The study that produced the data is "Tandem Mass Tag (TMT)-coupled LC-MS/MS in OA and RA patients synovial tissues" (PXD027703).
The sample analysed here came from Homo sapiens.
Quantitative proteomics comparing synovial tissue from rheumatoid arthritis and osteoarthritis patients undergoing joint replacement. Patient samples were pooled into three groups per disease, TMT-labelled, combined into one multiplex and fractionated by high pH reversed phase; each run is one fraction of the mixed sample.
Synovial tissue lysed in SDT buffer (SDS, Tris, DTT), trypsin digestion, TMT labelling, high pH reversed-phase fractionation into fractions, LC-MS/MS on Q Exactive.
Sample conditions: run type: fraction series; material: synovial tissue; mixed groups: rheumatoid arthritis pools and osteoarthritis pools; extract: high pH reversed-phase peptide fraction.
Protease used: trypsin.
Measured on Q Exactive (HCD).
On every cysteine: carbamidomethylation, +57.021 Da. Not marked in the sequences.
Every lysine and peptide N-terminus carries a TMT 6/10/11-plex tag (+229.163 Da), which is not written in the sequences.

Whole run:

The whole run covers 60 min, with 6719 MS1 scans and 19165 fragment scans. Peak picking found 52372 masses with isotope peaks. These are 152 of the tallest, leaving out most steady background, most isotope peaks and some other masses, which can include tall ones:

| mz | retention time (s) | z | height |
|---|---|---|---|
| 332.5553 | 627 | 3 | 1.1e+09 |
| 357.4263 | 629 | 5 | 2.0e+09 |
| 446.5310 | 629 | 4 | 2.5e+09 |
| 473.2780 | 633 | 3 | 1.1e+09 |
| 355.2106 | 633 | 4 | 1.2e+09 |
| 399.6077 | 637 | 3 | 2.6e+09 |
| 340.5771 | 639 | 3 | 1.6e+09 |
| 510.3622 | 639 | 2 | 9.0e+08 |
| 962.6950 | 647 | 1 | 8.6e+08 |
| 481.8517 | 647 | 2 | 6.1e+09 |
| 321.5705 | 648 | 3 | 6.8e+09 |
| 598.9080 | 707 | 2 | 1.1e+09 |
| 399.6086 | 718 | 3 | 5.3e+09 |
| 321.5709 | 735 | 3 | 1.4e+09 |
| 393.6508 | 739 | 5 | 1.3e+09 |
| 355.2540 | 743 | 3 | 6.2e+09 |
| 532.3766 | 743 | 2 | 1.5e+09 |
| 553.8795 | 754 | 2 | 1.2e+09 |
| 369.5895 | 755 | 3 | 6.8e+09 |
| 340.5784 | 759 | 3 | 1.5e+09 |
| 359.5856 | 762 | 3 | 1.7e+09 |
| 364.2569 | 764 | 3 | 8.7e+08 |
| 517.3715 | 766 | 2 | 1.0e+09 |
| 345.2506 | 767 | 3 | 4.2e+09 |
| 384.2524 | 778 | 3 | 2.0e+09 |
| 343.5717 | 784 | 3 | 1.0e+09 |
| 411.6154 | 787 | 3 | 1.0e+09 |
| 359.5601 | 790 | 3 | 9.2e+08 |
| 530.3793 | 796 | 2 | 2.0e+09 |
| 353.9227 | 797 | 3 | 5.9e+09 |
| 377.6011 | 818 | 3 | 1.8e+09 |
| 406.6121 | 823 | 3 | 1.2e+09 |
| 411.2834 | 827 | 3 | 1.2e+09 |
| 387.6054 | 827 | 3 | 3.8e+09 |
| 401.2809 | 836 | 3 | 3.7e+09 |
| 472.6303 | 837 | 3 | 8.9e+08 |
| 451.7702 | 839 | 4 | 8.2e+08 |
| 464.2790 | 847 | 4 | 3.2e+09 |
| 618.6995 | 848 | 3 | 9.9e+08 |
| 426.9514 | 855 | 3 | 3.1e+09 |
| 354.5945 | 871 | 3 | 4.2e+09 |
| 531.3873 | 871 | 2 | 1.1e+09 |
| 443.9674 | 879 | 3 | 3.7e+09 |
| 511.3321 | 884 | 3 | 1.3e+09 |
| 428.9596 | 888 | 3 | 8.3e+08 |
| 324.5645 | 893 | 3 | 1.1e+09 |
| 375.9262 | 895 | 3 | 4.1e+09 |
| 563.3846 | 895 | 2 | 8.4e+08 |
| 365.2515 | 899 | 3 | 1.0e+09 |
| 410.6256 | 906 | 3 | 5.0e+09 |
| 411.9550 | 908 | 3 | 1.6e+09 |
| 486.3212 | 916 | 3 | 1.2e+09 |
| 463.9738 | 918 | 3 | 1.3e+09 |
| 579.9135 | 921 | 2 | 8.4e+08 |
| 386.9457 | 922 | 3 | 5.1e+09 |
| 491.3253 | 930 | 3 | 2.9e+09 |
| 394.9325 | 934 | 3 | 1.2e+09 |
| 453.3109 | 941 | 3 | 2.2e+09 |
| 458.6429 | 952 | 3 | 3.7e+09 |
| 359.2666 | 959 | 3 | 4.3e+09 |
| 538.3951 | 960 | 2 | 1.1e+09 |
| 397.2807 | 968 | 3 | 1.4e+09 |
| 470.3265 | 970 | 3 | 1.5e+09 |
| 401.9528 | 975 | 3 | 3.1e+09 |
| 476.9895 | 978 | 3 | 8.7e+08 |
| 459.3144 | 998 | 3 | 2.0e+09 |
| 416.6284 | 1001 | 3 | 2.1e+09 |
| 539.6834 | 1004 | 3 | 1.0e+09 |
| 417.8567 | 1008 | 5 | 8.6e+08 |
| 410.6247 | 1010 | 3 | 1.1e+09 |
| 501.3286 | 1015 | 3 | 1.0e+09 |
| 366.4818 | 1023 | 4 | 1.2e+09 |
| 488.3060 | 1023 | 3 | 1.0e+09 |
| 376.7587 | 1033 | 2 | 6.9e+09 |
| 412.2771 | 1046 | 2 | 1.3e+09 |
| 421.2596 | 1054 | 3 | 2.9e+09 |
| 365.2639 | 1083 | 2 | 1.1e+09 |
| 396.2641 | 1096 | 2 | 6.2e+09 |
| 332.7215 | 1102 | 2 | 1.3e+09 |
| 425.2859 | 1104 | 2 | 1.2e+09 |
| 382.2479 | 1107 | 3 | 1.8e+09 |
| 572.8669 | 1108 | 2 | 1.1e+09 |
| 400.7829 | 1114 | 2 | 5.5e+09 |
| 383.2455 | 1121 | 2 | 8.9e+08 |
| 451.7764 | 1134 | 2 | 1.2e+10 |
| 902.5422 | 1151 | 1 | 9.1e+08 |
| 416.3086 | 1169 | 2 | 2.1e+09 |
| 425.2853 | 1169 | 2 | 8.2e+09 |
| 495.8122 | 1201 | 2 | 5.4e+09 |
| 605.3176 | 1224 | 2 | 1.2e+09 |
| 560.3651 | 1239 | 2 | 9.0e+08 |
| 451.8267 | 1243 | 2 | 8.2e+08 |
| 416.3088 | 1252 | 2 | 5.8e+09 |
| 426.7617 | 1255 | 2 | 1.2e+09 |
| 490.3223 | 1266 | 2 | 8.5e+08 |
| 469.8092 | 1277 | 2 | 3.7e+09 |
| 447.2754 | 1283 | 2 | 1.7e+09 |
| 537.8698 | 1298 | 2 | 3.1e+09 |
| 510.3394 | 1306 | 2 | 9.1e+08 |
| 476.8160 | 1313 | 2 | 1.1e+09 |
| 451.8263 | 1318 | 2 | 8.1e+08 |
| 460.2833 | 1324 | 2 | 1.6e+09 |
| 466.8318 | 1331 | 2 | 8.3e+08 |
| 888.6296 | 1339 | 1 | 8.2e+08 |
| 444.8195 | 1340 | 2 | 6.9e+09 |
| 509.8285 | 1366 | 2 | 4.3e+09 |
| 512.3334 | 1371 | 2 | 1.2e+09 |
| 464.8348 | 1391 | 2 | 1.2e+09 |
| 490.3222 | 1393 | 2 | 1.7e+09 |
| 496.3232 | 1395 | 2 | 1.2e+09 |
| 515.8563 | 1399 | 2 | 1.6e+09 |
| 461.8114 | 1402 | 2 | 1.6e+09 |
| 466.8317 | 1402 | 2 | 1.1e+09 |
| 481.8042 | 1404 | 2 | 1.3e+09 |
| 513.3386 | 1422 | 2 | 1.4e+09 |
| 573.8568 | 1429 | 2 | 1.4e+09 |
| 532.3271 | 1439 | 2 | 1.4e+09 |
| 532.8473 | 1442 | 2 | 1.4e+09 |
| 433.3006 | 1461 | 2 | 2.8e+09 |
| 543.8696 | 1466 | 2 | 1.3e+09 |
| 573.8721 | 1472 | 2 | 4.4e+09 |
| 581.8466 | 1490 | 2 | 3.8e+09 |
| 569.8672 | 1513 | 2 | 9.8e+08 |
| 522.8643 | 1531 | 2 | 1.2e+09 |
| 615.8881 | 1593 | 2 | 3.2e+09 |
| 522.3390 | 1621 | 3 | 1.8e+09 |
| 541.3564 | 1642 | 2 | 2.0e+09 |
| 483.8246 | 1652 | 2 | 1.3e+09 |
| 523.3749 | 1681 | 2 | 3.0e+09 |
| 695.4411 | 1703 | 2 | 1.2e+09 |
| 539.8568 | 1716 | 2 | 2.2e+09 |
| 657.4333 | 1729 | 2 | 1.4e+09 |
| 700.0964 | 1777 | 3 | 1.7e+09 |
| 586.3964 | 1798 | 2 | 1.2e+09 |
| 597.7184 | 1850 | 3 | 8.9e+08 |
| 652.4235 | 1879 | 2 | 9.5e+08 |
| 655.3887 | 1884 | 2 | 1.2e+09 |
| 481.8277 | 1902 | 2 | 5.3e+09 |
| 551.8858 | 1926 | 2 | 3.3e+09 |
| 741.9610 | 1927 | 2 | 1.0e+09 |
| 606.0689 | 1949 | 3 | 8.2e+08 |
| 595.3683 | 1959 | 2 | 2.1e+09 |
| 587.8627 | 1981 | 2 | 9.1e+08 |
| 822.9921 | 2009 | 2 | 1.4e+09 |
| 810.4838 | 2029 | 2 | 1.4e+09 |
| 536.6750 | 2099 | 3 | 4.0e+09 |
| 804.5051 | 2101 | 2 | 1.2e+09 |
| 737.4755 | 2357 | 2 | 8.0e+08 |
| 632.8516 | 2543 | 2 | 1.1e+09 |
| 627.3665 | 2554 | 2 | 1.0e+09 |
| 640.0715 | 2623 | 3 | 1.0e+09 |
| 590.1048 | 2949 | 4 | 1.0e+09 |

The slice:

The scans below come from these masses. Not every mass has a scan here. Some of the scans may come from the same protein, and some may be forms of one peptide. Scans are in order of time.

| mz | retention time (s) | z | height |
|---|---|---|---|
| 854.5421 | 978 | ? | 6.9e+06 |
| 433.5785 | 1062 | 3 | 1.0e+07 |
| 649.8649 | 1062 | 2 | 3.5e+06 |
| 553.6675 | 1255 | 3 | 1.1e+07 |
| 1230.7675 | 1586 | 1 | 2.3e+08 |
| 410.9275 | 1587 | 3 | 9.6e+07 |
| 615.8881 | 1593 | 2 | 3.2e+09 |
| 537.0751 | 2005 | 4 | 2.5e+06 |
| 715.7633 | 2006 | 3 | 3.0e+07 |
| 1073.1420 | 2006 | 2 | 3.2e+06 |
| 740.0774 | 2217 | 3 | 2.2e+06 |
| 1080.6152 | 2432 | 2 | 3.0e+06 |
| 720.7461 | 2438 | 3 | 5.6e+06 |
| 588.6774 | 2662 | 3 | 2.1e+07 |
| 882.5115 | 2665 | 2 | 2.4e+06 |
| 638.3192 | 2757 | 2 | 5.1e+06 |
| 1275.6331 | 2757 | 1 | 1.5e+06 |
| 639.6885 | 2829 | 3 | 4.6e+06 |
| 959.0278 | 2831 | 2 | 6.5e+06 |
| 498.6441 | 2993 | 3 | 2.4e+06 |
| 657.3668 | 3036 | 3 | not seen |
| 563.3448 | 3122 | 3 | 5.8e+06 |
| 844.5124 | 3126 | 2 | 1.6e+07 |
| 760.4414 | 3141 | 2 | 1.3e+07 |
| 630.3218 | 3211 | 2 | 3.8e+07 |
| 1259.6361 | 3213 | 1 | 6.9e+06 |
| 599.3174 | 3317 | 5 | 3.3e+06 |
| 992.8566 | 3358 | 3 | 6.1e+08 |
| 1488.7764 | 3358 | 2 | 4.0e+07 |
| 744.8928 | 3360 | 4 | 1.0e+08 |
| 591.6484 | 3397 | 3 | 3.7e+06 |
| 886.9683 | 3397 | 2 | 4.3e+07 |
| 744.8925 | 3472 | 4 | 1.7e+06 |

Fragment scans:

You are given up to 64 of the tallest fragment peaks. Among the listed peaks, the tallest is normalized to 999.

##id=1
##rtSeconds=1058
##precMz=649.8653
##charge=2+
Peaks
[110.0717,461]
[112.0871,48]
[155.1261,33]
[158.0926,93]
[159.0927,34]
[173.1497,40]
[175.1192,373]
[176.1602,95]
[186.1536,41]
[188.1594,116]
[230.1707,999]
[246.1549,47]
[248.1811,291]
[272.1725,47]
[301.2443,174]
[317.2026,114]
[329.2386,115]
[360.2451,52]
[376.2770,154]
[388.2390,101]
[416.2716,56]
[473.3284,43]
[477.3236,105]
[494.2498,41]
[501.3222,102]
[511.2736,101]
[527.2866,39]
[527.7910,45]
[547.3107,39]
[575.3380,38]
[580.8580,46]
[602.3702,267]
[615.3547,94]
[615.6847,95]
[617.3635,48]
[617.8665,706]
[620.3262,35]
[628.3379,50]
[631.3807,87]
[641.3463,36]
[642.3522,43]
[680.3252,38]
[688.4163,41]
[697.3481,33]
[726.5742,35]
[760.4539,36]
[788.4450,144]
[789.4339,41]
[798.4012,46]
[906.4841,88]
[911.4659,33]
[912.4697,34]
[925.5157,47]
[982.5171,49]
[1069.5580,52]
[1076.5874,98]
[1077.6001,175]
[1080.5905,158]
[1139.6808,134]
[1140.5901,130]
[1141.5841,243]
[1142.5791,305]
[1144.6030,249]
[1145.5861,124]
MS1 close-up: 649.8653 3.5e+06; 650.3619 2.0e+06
Interpretation: SALTWHQAR (99%)
Ions assigned: 110.0717: immonium H; 112.0871: immonium R-NH3; 158.0926: y1-NH3; 159.0927: immonium W; 175.1192: y1; 230.1707: cleaved tag; 246.1549: y2; 317.2026: b1; 360.2451: a2; 388.2390: b2; 473.3284: a3; 494.2498: y4-NH3; 501.3222: b3; 511.2736: y4; 527.2866: b7++; 527.7910: b7++ iso1; 602.3702: b4; 641.3463: precursor-NH3++; 680.3252: y5-NH3; 697.3481: y5; 760.4539: a5; 788.4450: b5; 798.4012: y6; 925.5157: b6; 982.5171: y8

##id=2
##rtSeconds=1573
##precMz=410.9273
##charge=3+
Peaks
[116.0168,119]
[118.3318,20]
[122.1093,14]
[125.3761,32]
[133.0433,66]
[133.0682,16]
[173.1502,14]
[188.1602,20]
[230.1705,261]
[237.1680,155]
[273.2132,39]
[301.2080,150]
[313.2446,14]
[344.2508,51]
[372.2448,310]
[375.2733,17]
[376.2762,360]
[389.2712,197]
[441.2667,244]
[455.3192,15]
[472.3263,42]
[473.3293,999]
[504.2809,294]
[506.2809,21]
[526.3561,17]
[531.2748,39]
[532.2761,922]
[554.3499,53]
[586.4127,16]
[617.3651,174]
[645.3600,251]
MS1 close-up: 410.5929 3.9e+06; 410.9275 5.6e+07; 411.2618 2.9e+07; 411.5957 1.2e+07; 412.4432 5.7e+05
Interpretation: AACLLPK (99%)
Ions assigned: 133.0433: immonium C(cam); 230.1705: cleaved tag; 237.1680: y2++; 273.2132: a1; 301.2080: b1; 344.2508: a2; 372.2448: b2; 376.2762: y1; 455.3192: y2-H2O; 473.3293: y2; 504.2809: a3; 532.2761: b3; 586.4127: y3; 617.3651: a4; 645.3600: b4

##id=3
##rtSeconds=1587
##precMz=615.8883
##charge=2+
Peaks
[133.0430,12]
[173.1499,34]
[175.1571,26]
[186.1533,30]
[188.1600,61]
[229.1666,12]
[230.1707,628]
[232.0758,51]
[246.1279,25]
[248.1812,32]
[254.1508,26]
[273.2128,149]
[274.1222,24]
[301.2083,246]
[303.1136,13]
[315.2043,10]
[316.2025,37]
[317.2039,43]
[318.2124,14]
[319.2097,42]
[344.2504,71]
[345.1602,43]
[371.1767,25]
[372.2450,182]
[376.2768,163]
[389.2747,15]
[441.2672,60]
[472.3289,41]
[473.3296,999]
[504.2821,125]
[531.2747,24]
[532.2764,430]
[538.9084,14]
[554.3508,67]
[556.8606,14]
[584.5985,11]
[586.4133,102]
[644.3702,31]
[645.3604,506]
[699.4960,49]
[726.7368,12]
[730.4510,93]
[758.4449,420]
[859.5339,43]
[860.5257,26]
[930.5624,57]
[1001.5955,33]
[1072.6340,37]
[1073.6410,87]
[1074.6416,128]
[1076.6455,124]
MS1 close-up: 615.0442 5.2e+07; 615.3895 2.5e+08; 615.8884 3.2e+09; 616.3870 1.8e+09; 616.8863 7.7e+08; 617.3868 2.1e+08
The same neutral mass as scan 2, at another charge and at about the same time. The peaks in common include scan 2's b1, b2, b3, b4, y1, y2 and y3.
Interpretation: AACLLPK (99%)
Ions assigned: 133.0430: immonium C(cam); 230.1707: cleaved tag; 232.0758: AC internal; 246.1279: CL-CO internal; 273.2128: a1; 274.1222: CL internal; 301.2083: b1; 344.2504: a2; 345.1602: ACL internal; 372.2450: b2; 376.2768: y1; 473.3296: y2; 504.2821: a3; 532.2764: b3; 586.4133: y3; 645.3604: b4; 699.4960: y4; 730.4510: a5; 758.4449: b5; 859.5339: y5; 930.5624: y6

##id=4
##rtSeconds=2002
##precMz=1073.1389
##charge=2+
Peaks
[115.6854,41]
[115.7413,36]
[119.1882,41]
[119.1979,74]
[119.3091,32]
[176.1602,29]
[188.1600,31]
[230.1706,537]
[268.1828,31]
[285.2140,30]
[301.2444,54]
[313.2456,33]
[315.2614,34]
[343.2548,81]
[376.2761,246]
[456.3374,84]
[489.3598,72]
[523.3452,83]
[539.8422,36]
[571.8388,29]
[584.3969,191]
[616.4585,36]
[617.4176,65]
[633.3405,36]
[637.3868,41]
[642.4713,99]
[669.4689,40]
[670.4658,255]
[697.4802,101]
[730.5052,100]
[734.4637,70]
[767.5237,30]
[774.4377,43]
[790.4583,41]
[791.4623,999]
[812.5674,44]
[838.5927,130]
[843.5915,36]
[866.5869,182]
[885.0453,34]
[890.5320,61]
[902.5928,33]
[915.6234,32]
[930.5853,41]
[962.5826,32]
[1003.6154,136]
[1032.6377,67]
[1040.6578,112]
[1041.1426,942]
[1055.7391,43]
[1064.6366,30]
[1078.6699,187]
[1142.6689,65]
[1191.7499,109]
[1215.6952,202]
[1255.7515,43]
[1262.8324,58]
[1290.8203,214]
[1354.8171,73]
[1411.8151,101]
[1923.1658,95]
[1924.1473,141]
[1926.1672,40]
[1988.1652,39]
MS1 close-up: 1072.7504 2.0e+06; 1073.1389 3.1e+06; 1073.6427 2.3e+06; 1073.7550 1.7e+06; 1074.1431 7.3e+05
Interpretation: M[Oxidation]KPVPDLVPGNFK (99%)
Ions assigned: 230.1706: cleaved tag; 376.2761: y1; 523.3452: y2; 571.8388: b6++; 637.3868: y3; 670.4658: b2-CH4SO; 734.4637: b2; 767.5237: b3-CH4SO; 774.4377: y5-NH3; 791.4623: y5; 866.5869: b4-CH4SO; 885.0453: y12++; 890.5320: y6; 902.5928: a4; 930.5853: b4; 1003.6154: y7; 1041.1426: precursor-CH4SO++; 1064.6366: precursor-NH3++; 1078.6699: b6-CH4SO; 1142.6689: b6; 1191.7499: b7-CH4SO; 1215.6952: y9; 1255.7515: b7; 1290.8203: b8-CH4SO; 1354.8171: b8; 1411.8151: y11

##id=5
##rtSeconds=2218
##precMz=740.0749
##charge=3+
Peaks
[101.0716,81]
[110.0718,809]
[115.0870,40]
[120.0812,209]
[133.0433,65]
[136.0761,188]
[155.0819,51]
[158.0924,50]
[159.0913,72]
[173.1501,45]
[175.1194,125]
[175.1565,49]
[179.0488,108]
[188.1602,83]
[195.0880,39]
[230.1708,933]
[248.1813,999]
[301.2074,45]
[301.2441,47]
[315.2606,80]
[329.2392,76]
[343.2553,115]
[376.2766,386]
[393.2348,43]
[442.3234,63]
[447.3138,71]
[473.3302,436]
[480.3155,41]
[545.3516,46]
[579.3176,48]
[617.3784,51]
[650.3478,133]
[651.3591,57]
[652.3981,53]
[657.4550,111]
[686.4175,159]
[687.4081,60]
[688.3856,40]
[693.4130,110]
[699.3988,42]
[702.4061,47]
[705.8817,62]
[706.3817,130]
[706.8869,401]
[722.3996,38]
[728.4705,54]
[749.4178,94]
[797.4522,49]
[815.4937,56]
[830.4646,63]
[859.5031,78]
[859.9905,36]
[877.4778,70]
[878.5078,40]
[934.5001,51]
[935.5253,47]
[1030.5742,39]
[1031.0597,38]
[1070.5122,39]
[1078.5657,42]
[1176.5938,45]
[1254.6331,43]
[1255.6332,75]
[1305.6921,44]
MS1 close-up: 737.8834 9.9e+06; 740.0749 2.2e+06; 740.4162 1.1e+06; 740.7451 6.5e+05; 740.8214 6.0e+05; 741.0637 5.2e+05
Interpretation: YWAVQGQNVLHGYPK (90%)
Ions assigned: 101.0716: immonium Q; 110.0718: immonium H; 136.0761: immonium Y; 159.0913: immonium W; 230.1708: cleaved tag; 376.2766: y1; 393.2348: b1; 473.3302: y2; 579.3176: b2; 650.3478: b3; 693.4130: y4; 749.4178: b4; 830.4646: y5; 877.4778: b5; 934.5001: b6; 1176.5938: b8

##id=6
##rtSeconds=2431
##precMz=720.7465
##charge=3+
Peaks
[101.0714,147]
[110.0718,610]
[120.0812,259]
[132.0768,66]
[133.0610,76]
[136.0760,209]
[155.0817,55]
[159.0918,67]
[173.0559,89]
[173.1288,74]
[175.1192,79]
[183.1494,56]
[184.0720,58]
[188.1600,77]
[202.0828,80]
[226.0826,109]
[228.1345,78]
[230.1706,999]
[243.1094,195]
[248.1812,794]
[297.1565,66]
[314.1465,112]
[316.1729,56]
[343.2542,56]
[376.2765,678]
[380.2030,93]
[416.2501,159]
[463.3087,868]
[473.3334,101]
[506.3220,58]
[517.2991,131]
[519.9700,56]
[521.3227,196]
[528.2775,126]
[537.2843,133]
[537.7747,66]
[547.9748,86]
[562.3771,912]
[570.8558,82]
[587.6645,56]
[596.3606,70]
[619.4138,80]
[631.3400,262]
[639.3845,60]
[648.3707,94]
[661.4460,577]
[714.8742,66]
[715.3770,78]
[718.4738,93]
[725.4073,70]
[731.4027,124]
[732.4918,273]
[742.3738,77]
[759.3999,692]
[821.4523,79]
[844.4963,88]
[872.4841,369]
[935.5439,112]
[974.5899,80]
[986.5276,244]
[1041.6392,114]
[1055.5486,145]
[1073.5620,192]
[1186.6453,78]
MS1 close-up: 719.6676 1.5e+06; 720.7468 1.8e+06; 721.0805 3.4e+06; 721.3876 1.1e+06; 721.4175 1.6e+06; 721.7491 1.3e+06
Interpretation: WTNQLNSLNQAVVSK (99%)
Ions assigned: 101.0714: immonium Q; 159.0918: immonium W; 184.0720: NS-H2O internal; 202.0828: NS internal; 228.1345: LN internal; 230.1706: cleaved tag; 243.1094: NQ internal; 314.1465: NQA internal; 376.2765: y1; 416.2501: b1; 463.3087: y2; 517.2991: b2; 562.3771: y3; 631.3400: b3; 661.4460: y4; 731.4027: a4; 742.3738: b4-NH3; 759.3999: b4; 872.4841: b5; 974.5899: y7; 986.5276: b6; 1055.5486: b7-H2O; 1073.5620: b7; 1186.6453: b8
Likely also present: YLIVVTDGHPLEGYK (3+), giving 506.3220: b2; 596.3606: y3; 718.4738: b4; 725.4073: y4; 935.5439: y6

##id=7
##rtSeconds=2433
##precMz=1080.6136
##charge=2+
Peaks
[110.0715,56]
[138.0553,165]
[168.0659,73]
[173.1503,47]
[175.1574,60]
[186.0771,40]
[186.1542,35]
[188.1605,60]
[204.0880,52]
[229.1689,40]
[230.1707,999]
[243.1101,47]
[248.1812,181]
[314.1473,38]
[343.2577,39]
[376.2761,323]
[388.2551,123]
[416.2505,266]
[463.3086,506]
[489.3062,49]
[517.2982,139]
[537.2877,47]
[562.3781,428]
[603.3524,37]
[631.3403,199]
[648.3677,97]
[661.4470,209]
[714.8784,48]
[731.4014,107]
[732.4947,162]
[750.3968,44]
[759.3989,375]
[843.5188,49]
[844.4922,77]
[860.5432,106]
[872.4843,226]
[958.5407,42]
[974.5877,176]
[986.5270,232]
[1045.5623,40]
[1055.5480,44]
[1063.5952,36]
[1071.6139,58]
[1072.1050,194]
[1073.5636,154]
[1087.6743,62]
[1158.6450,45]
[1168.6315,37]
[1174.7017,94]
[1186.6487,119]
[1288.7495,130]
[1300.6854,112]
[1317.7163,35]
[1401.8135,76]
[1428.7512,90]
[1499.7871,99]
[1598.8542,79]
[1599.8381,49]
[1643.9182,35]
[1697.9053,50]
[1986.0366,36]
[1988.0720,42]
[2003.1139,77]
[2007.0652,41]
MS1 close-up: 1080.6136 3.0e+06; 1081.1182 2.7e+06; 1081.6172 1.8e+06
Same neutral mass as scan 6, at another charge and at about the same time. Shared peaks include that scan's b6, b7, b8, y1, y2, y3, y4 and y7.
Interpretation: WTNQLNSLNQAVVSK (99%)
Ions assigned: 230.1707: cleaved tag; 243.1101: NQ internal; 314.1473: NQA internal; 376.2761: y1; 388.2551: a1; 416.2505: b1; 463.3086: y2; 489.3062: a2; 517.2982: b2; 562.3781: y3; 603.3524: a3; 631.3403: b3; 661.4470: y4; 731.4014: a4; 759.3989: b4; 843.5188: y6-NH3; 844.4922: a5; 860.5432: y6; 872.4843: b5; 974.5877: y7; 986.5270: b6; 1045.5623: a7; 1055.5480: b7-H2O; 1071.6139: precursor-H2O++; 1072.1050: precursor-NH3++; 1073.5636: b7; 1087.6743: y8; 1158.6450: a8; 1168.6315: b8-H2O; 1174.7017: y9; 1186.6487: b8; 1288.7495: y10; 1300.6854: b9; 1401.8135: y11; 1428.7512: b10; 1499.7871: b11; 1598.8542: b12; 1643.9182: y13; 1697.9053: b13

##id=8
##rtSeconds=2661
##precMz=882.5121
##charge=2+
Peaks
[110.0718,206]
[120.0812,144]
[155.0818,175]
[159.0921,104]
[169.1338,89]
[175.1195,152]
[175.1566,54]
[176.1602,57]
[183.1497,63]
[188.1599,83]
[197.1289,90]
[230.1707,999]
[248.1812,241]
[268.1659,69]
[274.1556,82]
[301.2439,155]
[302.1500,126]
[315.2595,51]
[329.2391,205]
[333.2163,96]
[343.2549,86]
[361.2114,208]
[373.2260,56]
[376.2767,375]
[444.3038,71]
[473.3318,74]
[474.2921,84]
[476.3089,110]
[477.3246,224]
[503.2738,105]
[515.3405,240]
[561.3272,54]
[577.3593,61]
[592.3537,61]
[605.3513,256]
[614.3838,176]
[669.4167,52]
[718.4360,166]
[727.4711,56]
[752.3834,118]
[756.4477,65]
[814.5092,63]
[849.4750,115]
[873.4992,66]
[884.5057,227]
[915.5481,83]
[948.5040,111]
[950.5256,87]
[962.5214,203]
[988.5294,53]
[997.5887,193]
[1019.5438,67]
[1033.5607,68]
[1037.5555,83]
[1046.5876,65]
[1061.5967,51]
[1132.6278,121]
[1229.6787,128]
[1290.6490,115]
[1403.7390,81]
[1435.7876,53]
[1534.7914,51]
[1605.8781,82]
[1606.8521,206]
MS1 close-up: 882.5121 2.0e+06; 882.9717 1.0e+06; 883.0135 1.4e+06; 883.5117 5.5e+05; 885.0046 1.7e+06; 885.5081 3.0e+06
Interpretation: VFELMTSLHTK (99%)
Ions assigned: 110.0718: immonium H; 120.0812: immonium F; 230.1707: cleaved tag; 301.2439: a1; 329.2391: b1; 376.2767: y1; 476.3089: b2; 477.3246: y2; 577.3593: a3; 605.3513: b3; 614.3838: y3; 718.4360: b4; 727.4711: y4; 849.4750: b5; 873.4992: precursor-H2O++; 915.5481: y6; 950.5256: b6; 1019.5438: b7-H2O; 1037.5555: b7; 1046.5876: y7; 1132.6278: b8-H2O; 1435.7876: y10

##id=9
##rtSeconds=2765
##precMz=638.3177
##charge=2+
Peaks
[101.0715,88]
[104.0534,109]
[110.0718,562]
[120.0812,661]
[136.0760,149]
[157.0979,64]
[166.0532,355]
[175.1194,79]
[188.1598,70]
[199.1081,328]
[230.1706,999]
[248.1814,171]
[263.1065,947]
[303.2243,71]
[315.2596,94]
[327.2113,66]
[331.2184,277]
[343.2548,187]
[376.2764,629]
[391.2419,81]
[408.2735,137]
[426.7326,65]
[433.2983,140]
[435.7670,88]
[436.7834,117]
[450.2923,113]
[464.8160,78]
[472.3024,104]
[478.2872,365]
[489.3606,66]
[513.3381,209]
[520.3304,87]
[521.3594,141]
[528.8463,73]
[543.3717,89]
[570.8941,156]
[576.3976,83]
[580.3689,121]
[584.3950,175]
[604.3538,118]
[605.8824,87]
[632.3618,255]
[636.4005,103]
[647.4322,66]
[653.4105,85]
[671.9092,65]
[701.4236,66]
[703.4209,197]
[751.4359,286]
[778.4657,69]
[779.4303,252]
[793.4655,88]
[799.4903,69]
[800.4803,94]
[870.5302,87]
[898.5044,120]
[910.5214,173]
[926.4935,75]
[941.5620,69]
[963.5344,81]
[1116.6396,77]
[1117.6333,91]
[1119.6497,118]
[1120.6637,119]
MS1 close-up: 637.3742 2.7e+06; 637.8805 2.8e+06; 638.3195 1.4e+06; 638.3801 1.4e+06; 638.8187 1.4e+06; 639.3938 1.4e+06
Interpretation: TFPGFFSPM[Oxidation] (98%)
Ions assigned: 104.0534: immonium M; 120.0812: immonium F; 166.0532: y1; 199.1081: y2-CH4SO; 230.1706: cleaved tag; 263.1065: y2; 303.2243: a1; 331.2184: b1; 450.2923: a2; 478.2872: b2; 632.3618: b4; 751.4359: a5; 779.4303: b5; 898.5044: a6; 926.4935: b6

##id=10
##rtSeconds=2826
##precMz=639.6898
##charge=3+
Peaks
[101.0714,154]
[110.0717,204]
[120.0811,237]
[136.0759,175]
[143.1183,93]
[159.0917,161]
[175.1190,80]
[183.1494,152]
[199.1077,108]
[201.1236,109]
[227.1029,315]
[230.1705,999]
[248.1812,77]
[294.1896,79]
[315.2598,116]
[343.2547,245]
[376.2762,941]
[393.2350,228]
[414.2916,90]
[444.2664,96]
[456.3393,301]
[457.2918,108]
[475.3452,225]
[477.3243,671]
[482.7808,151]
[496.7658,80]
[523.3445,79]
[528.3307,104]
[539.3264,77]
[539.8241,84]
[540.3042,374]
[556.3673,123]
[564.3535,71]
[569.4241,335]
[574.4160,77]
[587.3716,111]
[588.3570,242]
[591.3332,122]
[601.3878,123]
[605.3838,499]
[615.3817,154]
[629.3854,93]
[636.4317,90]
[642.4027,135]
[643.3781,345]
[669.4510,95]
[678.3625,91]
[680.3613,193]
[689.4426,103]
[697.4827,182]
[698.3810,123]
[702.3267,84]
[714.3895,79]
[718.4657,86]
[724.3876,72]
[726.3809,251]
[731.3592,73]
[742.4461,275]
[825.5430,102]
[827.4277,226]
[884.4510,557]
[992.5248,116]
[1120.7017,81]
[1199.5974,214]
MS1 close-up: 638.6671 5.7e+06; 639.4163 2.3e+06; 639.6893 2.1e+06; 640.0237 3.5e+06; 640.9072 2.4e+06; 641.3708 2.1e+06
Interpretation: YFWTGLSDIQTK (99%)
Ions assigned: 101.0714: immonium Q; 120.0811: immonium F; 136.0759: immonium Y; 159.0917: immonium W; 201.1236: LS internal; 230.1705: cleaved tag; 294.1896: y3-H2O++; 376.2762: y1; 393.2350: b1; 477.3243: y2; 540.3042: b2; 587.3716: y3-H2O; 588.3570: y3-NH3; 605.3838: y3; 698.3810: a3; 718.4657: y4; 726.3809: b3; 827.4277: b4; 884.4510: b5; 1199.5974: b8

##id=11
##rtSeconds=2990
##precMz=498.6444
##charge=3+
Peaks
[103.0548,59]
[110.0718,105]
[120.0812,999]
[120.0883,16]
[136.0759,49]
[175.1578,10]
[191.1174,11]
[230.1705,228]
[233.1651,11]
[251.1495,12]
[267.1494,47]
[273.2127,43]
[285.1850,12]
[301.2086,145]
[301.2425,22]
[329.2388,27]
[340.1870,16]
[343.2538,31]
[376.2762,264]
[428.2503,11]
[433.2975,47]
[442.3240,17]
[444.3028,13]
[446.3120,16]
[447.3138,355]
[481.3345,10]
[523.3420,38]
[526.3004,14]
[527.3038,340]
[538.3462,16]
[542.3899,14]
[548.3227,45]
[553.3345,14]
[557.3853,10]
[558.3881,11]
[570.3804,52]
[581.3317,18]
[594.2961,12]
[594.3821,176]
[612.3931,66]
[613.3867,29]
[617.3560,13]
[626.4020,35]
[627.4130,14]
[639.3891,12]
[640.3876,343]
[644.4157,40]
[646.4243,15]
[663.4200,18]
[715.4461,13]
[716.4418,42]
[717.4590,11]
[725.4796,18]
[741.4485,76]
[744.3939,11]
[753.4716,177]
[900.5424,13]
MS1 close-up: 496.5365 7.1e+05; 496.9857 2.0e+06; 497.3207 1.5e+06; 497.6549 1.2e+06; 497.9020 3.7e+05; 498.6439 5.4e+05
Interpretation: APELLFFAK (99%)
Ions assigned: 120.0812: immonium F; 230.1705: cleaved tag; 273.2127: a1; 301.2086: b1; 340.1870: PEL internal; 376.2762: y1; 447.3138: y2; 527.3038: b3; 594.3821: y3; 612.3931: a4; 640.3876: b4; 725.4796: a5; 741.4485: y4; 753.4716: b5; 900.5424: b6

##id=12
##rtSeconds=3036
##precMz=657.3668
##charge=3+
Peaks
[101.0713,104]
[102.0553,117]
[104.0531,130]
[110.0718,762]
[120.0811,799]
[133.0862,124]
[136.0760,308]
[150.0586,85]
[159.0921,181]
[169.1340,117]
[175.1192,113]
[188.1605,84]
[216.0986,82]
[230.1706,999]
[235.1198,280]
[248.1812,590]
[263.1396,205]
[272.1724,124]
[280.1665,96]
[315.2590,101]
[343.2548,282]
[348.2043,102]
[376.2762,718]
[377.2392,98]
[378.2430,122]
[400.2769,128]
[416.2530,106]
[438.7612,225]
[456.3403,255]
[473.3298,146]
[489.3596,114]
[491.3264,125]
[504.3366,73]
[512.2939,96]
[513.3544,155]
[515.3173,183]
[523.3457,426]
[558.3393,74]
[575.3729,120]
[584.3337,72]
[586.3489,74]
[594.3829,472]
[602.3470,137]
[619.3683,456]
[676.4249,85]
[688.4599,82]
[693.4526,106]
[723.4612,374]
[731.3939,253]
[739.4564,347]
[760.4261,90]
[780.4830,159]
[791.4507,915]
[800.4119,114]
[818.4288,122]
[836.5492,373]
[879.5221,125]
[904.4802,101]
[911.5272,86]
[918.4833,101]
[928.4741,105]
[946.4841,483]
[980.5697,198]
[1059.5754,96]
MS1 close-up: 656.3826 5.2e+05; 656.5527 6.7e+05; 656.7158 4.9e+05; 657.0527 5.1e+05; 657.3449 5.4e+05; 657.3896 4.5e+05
Interpretation: WVSESQIMSVAFK (99%)
Ions assigned: 101.0713: immonium Q; 102.0553: immonium E; 104.0531: immonium M; 120.0811: immonium F; 159.0921: immonium W; 230.1706: cleaved tag; 376.2762: y1; 416.2530: b1; 515.3173: b2; 523.3457: y2; 584.3337: b3-H2O; 594.3829: y3; 602.3470: b3; 676.4249: y4-NH3; 693.4526: y4; 731.3939: b4; 780.4830: y5; 800.4119: b5-H2O; 818.4288: b5; 911.5272: y6; 928.4741: b6-H2O; 946.4841: b6; 1059.5754: b7

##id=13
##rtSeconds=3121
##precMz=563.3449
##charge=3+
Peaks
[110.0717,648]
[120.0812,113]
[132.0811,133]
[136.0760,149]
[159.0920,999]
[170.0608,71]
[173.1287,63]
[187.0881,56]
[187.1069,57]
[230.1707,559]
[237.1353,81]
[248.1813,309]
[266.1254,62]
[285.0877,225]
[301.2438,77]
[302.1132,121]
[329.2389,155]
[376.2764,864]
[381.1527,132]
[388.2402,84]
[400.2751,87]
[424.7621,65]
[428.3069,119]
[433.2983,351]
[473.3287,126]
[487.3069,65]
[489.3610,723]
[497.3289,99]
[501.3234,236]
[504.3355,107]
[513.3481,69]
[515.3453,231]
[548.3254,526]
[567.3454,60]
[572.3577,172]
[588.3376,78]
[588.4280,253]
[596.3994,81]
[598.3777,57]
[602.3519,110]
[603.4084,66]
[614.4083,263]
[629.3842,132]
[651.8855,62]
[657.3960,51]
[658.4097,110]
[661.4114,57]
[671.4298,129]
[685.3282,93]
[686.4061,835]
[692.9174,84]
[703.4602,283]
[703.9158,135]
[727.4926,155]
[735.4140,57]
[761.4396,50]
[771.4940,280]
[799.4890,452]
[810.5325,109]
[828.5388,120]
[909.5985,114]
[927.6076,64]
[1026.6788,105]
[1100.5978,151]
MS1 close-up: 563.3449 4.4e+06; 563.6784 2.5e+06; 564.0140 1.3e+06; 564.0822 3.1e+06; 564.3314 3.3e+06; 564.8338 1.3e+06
Interpretation: TGIAGGLWDVLK (99%)
Ions assigned: 159.0920: immonium W; 230.1707: cleaved tag; 302.1132: WD internal; 376.2764: y1; 388.2402: b2; 473.3287: a3; 489.3610: y2; 501.3234: b3; 572.3577: b4; 588.4280: y3; 629.3842: b5; 658.4097: a6; 686.4061: b6; 703.4602: y4; 771.4940: a7; 799.4890: b7; 1100.5978: b9

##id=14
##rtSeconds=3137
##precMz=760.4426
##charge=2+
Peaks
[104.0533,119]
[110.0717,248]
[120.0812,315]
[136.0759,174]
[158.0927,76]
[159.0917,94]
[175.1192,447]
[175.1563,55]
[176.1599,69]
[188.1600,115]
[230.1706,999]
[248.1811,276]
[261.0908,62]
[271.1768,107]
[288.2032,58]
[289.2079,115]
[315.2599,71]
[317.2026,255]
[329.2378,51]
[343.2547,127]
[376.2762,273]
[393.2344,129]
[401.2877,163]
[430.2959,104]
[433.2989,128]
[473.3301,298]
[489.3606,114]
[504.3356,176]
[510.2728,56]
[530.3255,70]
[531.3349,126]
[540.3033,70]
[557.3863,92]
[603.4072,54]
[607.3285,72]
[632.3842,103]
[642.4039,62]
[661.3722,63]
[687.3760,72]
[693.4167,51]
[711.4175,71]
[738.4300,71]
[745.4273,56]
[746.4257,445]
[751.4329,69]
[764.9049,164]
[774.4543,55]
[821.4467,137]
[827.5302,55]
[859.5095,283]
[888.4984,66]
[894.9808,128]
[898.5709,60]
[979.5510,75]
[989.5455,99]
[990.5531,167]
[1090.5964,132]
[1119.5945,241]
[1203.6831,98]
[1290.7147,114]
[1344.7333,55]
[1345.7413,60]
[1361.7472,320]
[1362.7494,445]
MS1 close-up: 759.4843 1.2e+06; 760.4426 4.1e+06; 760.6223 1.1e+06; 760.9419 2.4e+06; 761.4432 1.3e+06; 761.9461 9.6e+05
Interpretation: SLTTNIMEILR (99%)
Ions assigned: 104.0533: immonium M; 158.0927: y1-NH3; 175.1192: y1; 230.1706: cleaved tag; 271.1768: y2-NH3; 288.2032: y2; 289.2079: a1; 317.2026: b1; 401.2877: y3; 530.3255: y4; 531.3349: b3; 632.3842: b4; 661.3722: y5; 746.4257: b5; 751.4329: precursor-H2O++; 774.4543: y6; 859.5095: b6; 888.4984: y7; 989.5455: y8; 990.5531: b7; 1090.5964: y9; 1119.5945: b8; 1203.6831: y10

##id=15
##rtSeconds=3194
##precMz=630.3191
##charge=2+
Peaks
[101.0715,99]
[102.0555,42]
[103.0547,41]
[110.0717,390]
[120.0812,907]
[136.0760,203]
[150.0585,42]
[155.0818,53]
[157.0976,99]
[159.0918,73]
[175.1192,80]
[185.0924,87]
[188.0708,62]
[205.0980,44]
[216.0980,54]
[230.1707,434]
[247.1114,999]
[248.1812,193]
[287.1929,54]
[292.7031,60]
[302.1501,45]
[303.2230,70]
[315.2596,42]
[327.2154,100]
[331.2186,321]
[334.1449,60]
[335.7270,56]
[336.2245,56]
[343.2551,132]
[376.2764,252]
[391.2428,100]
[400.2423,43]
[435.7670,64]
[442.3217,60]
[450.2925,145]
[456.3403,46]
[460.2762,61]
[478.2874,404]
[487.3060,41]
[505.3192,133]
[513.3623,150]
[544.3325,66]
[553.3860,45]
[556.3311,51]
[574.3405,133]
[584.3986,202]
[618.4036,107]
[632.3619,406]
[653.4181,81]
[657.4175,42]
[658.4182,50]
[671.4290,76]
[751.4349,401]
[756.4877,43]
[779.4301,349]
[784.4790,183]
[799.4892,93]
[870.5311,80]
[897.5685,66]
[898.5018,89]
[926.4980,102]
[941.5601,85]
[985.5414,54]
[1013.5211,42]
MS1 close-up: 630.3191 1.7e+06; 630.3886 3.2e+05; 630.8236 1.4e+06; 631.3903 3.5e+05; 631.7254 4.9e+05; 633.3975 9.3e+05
Relative to scan 9, the neutral mass is about 16.00 Da lighter. Shared peaks include that scan's b1, b2, b4, b5 and b6. Moved by the same mass: scan 9's y1 to 150.0585, y2 to 247.1114.
Interpretation: TFPGFFSPM (99%)
Ions assigned: 120.0812: immonium F; 150.0585: y1; 155.0818: PG internal; 157.0976: SP-CO internal; 185.0924: SP internal; 205.0980: GF internal; 230.1707: cleaved tag; 247.1114: y2; 302.1501: FPG internal; 303.2230: a1; 331.2186: b1; 334.1449: y3; 450.2925: a2; 460.2762: b2-H2O; 478.2874: b2; 632.3619: b4; 751.4349: a5; 779.4301: b5; 898.5018: a6; 926.4980: b6

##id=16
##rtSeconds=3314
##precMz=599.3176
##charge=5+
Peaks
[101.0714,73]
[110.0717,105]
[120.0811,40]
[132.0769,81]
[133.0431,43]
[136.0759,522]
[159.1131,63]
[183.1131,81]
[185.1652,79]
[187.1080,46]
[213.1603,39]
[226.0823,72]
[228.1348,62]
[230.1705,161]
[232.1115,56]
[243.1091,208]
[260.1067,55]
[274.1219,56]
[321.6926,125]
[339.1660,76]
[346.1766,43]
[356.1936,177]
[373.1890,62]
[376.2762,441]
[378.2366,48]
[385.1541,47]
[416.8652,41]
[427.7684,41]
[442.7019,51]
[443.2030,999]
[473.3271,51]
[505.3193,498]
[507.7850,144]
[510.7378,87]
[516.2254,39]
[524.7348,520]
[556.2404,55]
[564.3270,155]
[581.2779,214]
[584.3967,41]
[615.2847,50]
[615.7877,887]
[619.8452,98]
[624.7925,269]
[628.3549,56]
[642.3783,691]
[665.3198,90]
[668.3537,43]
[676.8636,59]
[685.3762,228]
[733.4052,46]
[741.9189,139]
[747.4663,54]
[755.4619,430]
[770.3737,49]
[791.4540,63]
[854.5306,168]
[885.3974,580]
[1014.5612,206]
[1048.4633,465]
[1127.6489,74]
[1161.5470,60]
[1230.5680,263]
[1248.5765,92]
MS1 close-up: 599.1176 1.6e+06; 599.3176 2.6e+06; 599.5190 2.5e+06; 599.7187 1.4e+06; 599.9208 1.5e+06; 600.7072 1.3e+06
Interpretation: M[Oxidation]PCAEDYLSVVLNQLCVLHEK (90%)
Ions assigned: 101.0714: immonium Q; 110.0717: immonium H; 133.0431: immonium C(cam); 136.0759: immonium Y; 230.1705: cleaved tag; 321.6926: y3++; 356.1936: LNQ internal; 373.1890: LCV internal; 376.2762: y1; 378.2366: y4++; 427.7684: y5++; 505.3193: y2; 507.7850: y6++; 516.2254: NQLC internal; 564.3270: y7++; 619.8452: y8-NH3++; 628.3549: y8++; 642.3783: y3; 676.8636: y9-NH3++; 685.3762: y9++; 733.4052: y10-NH3++; 741.9189: y10++; 755.4619: y4; 770.3737: b5-CH4SO; 791.4540: y11++; 854.5306: y5; 885.3974: b6-CH4SO; 1014.5612: y6; 1048.4633: b7-CH4SO; 1127.6489: y7; 1161.5470: b8-CH4SO; 1248.5765: b9-CH4SO

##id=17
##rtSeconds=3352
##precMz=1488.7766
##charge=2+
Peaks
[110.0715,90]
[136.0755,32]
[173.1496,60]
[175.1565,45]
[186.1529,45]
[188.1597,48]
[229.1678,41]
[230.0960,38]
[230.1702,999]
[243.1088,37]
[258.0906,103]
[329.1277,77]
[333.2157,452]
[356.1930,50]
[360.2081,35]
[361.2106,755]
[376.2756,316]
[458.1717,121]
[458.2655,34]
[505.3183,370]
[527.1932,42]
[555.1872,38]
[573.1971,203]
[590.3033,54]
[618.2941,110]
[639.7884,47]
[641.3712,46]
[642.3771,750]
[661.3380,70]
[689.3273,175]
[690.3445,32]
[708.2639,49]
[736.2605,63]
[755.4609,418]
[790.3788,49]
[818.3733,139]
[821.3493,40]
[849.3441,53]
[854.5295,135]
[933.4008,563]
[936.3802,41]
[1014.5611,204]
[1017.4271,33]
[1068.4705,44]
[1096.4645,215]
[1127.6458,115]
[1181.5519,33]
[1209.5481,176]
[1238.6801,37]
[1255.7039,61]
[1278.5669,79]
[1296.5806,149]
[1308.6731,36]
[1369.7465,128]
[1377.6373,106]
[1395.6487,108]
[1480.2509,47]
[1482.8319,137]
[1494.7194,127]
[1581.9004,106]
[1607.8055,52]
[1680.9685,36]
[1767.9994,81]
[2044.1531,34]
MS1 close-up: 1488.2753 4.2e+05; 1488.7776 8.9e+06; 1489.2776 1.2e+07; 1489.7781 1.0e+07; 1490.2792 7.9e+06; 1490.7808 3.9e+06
Relative to scan 16, this peptide measures about 16.01 Da lighter. The peaks in common include that scan's y1, y2, y3, y4, y5, y6 and y7.
Interpretation: MPCAEDYLSVVLNQLCVLHEK (99%)
Ions assigned: 110.0715: immonium H; 136.0755: immonium Y; 230.0960: PC-CO internal; 230.1702: cleaved tag; 243.1088: NQ internal; 258.0906: PC internal; 329.1277: PCA internal; 333.2157: a1; 356.1930: LNQ internal; 361.2106: b1; 376.2756: y1; 458.1717: PCAE internal; 458.2655: b2; 505.3183: y2; 573.1971: PCAED internal; 590.3033: a3; 618.2941: b3; 642.3771: y3; 661.3380: a4; 689.3273: b4; 736.2605: PCAEDY internal; 755.4609: y4; 790.3788: a5; 818.3733: b5; 854.5295: y5; 933.4008: b6; 1014.5611: y6; 1068.4705: a7; 1096.4645: b7; 1127.6458: y7; 1181.5519: a8; 1209.5481: b8; 1238.6801: y8-NH3; 1255.7039: y8; 1278.5669: b9-H2O; 1296.5806: b9; 1308.6731: y20++; 1369.7465: y9; 1377.6373: b10-H2O; 1395.6487: b10; 1480.2509: precursor-NH3++; 1482.8319: y10; 1494.7194: b11; 1581.9004: y11; 1607.8055: b12; 1680.9685: y12; 1767.9994: y13; 2044.1531: y15

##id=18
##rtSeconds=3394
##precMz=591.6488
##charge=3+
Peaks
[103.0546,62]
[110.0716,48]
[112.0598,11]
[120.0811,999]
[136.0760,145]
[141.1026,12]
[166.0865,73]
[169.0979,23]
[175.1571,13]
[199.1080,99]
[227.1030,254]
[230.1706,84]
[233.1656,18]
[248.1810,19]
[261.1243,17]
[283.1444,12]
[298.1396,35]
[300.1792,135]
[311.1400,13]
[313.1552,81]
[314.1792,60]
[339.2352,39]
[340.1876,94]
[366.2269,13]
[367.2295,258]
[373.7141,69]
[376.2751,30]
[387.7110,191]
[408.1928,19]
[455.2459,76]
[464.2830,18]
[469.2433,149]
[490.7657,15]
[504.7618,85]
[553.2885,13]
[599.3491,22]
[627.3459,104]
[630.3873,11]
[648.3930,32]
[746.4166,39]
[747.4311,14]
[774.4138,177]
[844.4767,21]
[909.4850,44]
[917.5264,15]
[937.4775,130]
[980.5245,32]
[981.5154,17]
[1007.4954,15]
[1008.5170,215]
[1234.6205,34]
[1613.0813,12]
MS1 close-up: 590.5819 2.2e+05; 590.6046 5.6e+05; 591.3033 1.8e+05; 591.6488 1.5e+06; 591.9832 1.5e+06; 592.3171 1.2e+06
Interpretation: HPYFYAPELLFF (99%)
Ions assigned: 110.0716: immonium H; 120.0811: immonium F; 136.0760: immonium Y; 141.1026: AP-CO internal; 166.0865: y1; 169.0979: AP internal; 199.1080: PE-CO internal; 227.1030: PE internal; 230.1706: cleaved tag; 261.1243: PY internal; 283.1444: YF-CO internal; 298.1396: APE internal; 311.1400: YF internal; 313.1552: y2; 314.1792: b3++; 339.2352: a1; 340.1876: PEL internal; 367.2295: b1; 387.7110: b4++; 408.1928: PYF internal; 464.2830: b2; 469.2433: b5++; 504.7618: b6++; 553.2885: b7++; 599.3491: a3; 627.3459: b3; 746.4166: a4; 774.4138: b4; 909.4850: a5; 937.4775: b5; 980.5245: a6; 981.5154: y8-H2O; 1008.5170: b6; 1234.6205: b8

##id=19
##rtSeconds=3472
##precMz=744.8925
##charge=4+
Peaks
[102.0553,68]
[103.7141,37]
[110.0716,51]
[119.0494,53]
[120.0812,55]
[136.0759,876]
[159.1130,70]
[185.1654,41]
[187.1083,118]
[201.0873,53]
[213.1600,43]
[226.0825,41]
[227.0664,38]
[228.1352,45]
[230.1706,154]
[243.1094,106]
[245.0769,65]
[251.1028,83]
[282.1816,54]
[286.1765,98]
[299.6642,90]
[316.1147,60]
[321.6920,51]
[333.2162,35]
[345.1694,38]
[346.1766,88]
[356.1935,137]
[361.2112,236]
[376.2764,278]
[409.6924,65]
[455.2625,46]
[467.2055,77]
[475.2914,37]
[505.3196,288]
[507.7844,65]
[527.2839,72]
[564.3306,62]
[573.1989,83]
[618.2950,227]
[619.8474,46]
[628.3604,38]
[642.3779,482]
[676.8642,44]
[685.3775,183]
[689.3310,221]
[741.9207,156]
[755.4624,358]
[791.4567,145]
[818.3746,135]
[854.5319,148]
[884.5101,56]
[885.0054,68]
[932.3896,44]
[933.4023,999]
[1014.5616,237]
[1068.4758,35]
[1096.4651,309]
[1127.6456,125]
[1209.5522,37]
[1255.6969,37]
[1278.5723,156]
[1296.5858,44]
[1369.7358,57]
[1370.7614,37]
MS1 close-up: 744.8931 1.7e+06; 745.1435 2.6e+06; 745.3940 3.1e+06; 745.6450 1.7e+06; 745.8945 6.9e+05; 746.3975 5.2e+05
Same neutral mass as scan 17, in a different charge state, but 2 min later. Shared peaks include scan 17's y2, y3, y4, y5, y6, y7, y8 and y9.
Interpretation: MPCAEDYLSVVLNQLCVLHEK (99%)
Ions assigned: 102.0553: immonium E; 110.0716: immonium H; 136.0759: immonium Y; 159.1130: SV-CO internal; 185.1654: VL-CO internal; 187.1083: SV internal; 201.0873: AE internal; 213.1600: VL internal; 227.0664: ED-H2O internal; 228.1352: LN internal; 230.1706: cleaved tag; 243.1094: NQ internal; 245.0769: ED internal; 286.1765: SVV internal; 316.1147: AED internal; 321.6920: y3++; 333.2162: a1; 356.1935: LNQ internal; 361.2112: b1; 376.2764: y1; 455.2625: VLNQ internal; 505.3196: y2; 507.7844: y6++; 564.3306: y7++; 573.1989: PCAED internal; 618.2950: b3; 619.8474: y8-NH3++; 628.3604: y8++; 642.3779: y3; 676.8642: y9-NH3++; 685.3775: y9++; 689.3310: b4; 741.9207: y10++; 755.4624: y4; 791.4567: y11++; 818.3746: b5; 854.5319: y5; 884.5101: y13++; 885.0054: y13++ iso1; 933.4023: b6; 1014.5616: y6; 1068.4758: a7; 1096.4651: b7; 1127.6456: y7; 1209.5522: b8; 1255.6969: y8; 1278.5723: b9-H2O; 1296.5858: b9; 1369.7358: y9

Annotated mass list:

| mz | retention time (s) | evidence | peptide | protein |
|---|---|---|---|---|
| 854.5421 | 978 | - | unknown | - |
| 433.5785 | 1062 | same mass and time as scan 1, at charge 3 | SALTWHQAR | MRC1 |
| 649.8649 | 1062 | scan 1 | SALTWHQAR | MRC1 |
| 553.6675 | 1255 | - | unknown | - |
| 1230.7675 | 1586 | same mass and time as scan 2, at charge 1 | AACLLPK | ALB |
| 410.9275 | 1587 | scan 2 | AACLLPK | ALB |
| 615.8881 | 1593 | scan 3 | AACLLPK | ALB |
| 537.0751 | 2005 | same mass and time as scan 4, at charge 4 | M[Oxidation]KPVPDLVPGNFK | FGA |
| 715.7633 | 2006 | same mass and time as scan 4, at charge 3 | M[Oxidation]KPVPDLVPGNFK | FGA |
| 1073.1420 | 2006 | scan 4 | M[Oxidation]KPVPDLVPGNFK | FGA |
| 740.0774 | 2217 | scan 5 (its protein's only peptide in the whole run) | YWAVQGQNVLHGYPK | MMP1 (rests on one peptide) |
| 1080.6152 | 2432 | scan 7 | WTNQLNSLNQAVVSK | COPS2 |
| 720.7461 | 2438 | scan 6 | WTNQLNSLNQAVVSK | COPS2 |
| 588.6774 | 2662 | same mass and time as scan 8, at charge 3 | VFELMTSLHTK | PSME1 |
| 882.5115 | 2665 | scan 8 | VFELMTSLHTK | PSME1 |
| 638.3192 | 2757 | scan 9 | TFPGFFSPM[Oxidation] | FGA |
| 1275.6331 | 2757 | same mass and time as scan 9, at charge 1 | TFPGFFSPM[Oxidation] | FGA |
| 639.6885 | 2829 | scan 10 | YFWTGLSDIQTK | MRC1 |
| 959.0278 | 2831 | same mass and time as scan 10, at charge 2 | YFWTGLSDIQTK | MRC1 |
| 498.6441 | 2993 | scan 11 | APELLFFAK | ALB |
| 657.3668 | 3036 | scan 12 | WVSESQIMSVAFK | MRC1 |
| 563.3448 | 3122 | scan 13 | TGIAGGLWDVLK | MRC1 |
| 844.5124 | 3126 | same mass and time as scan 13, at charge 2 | TGIAGGLWDVLK | MRC1 |
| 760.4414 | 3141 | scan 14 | SLTTNIMEILR | FGA |
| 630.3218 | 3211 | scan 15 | TFPGFFSPM | FGA |
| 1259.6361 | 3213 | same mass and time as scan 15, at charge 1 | TFPGFFSPM | FGA |
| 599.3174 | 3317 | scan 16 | M[Oxidation]PCAEDYLSVVLNQLCVLHEK | ALB |
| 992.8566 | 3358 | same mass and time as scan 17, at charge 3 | MPCAEDYLSVVLNQLCVLHEK | ALB |
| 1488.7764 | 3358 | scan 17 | MPCAEDYLSVVLNQLCVLHEK | ALB |
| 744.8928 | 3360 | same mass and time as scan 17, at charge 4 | MPCAEDYLSVVLNQLCVLHEK | ALB |
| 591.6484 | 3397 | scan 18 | HPYFYAPELLFF | ALB |
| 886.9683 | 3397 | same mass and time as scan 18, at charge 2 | HPYFYAPELLFF | ALB |
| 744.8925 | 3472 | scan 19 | MPCAEDYLSVVLNQLCVLHEK | ALB |

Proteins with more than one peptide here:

- Scans 1, 10, 12 and 13: 4 peptides of Macrophage mannose receptor 1 (MRC1, P22897). These scans cover residues 60-72, 236-244, 562-573 and 605-616 of its 1456 residues.
- Scans 2, 3, 11, 16, 17, 18 and 19: 4 peptides of Albumin (ALB, P02768). These scans cover residues 170-183, 199-205 and 470-490 of its 609 residues.
- Scans 4, 9, 14 and 15: 3 peptides of Fibrinogen alpha chain (FGA, P02671). These scans cover residues 104-114, 226-238 and 528-536 of its 866 residues.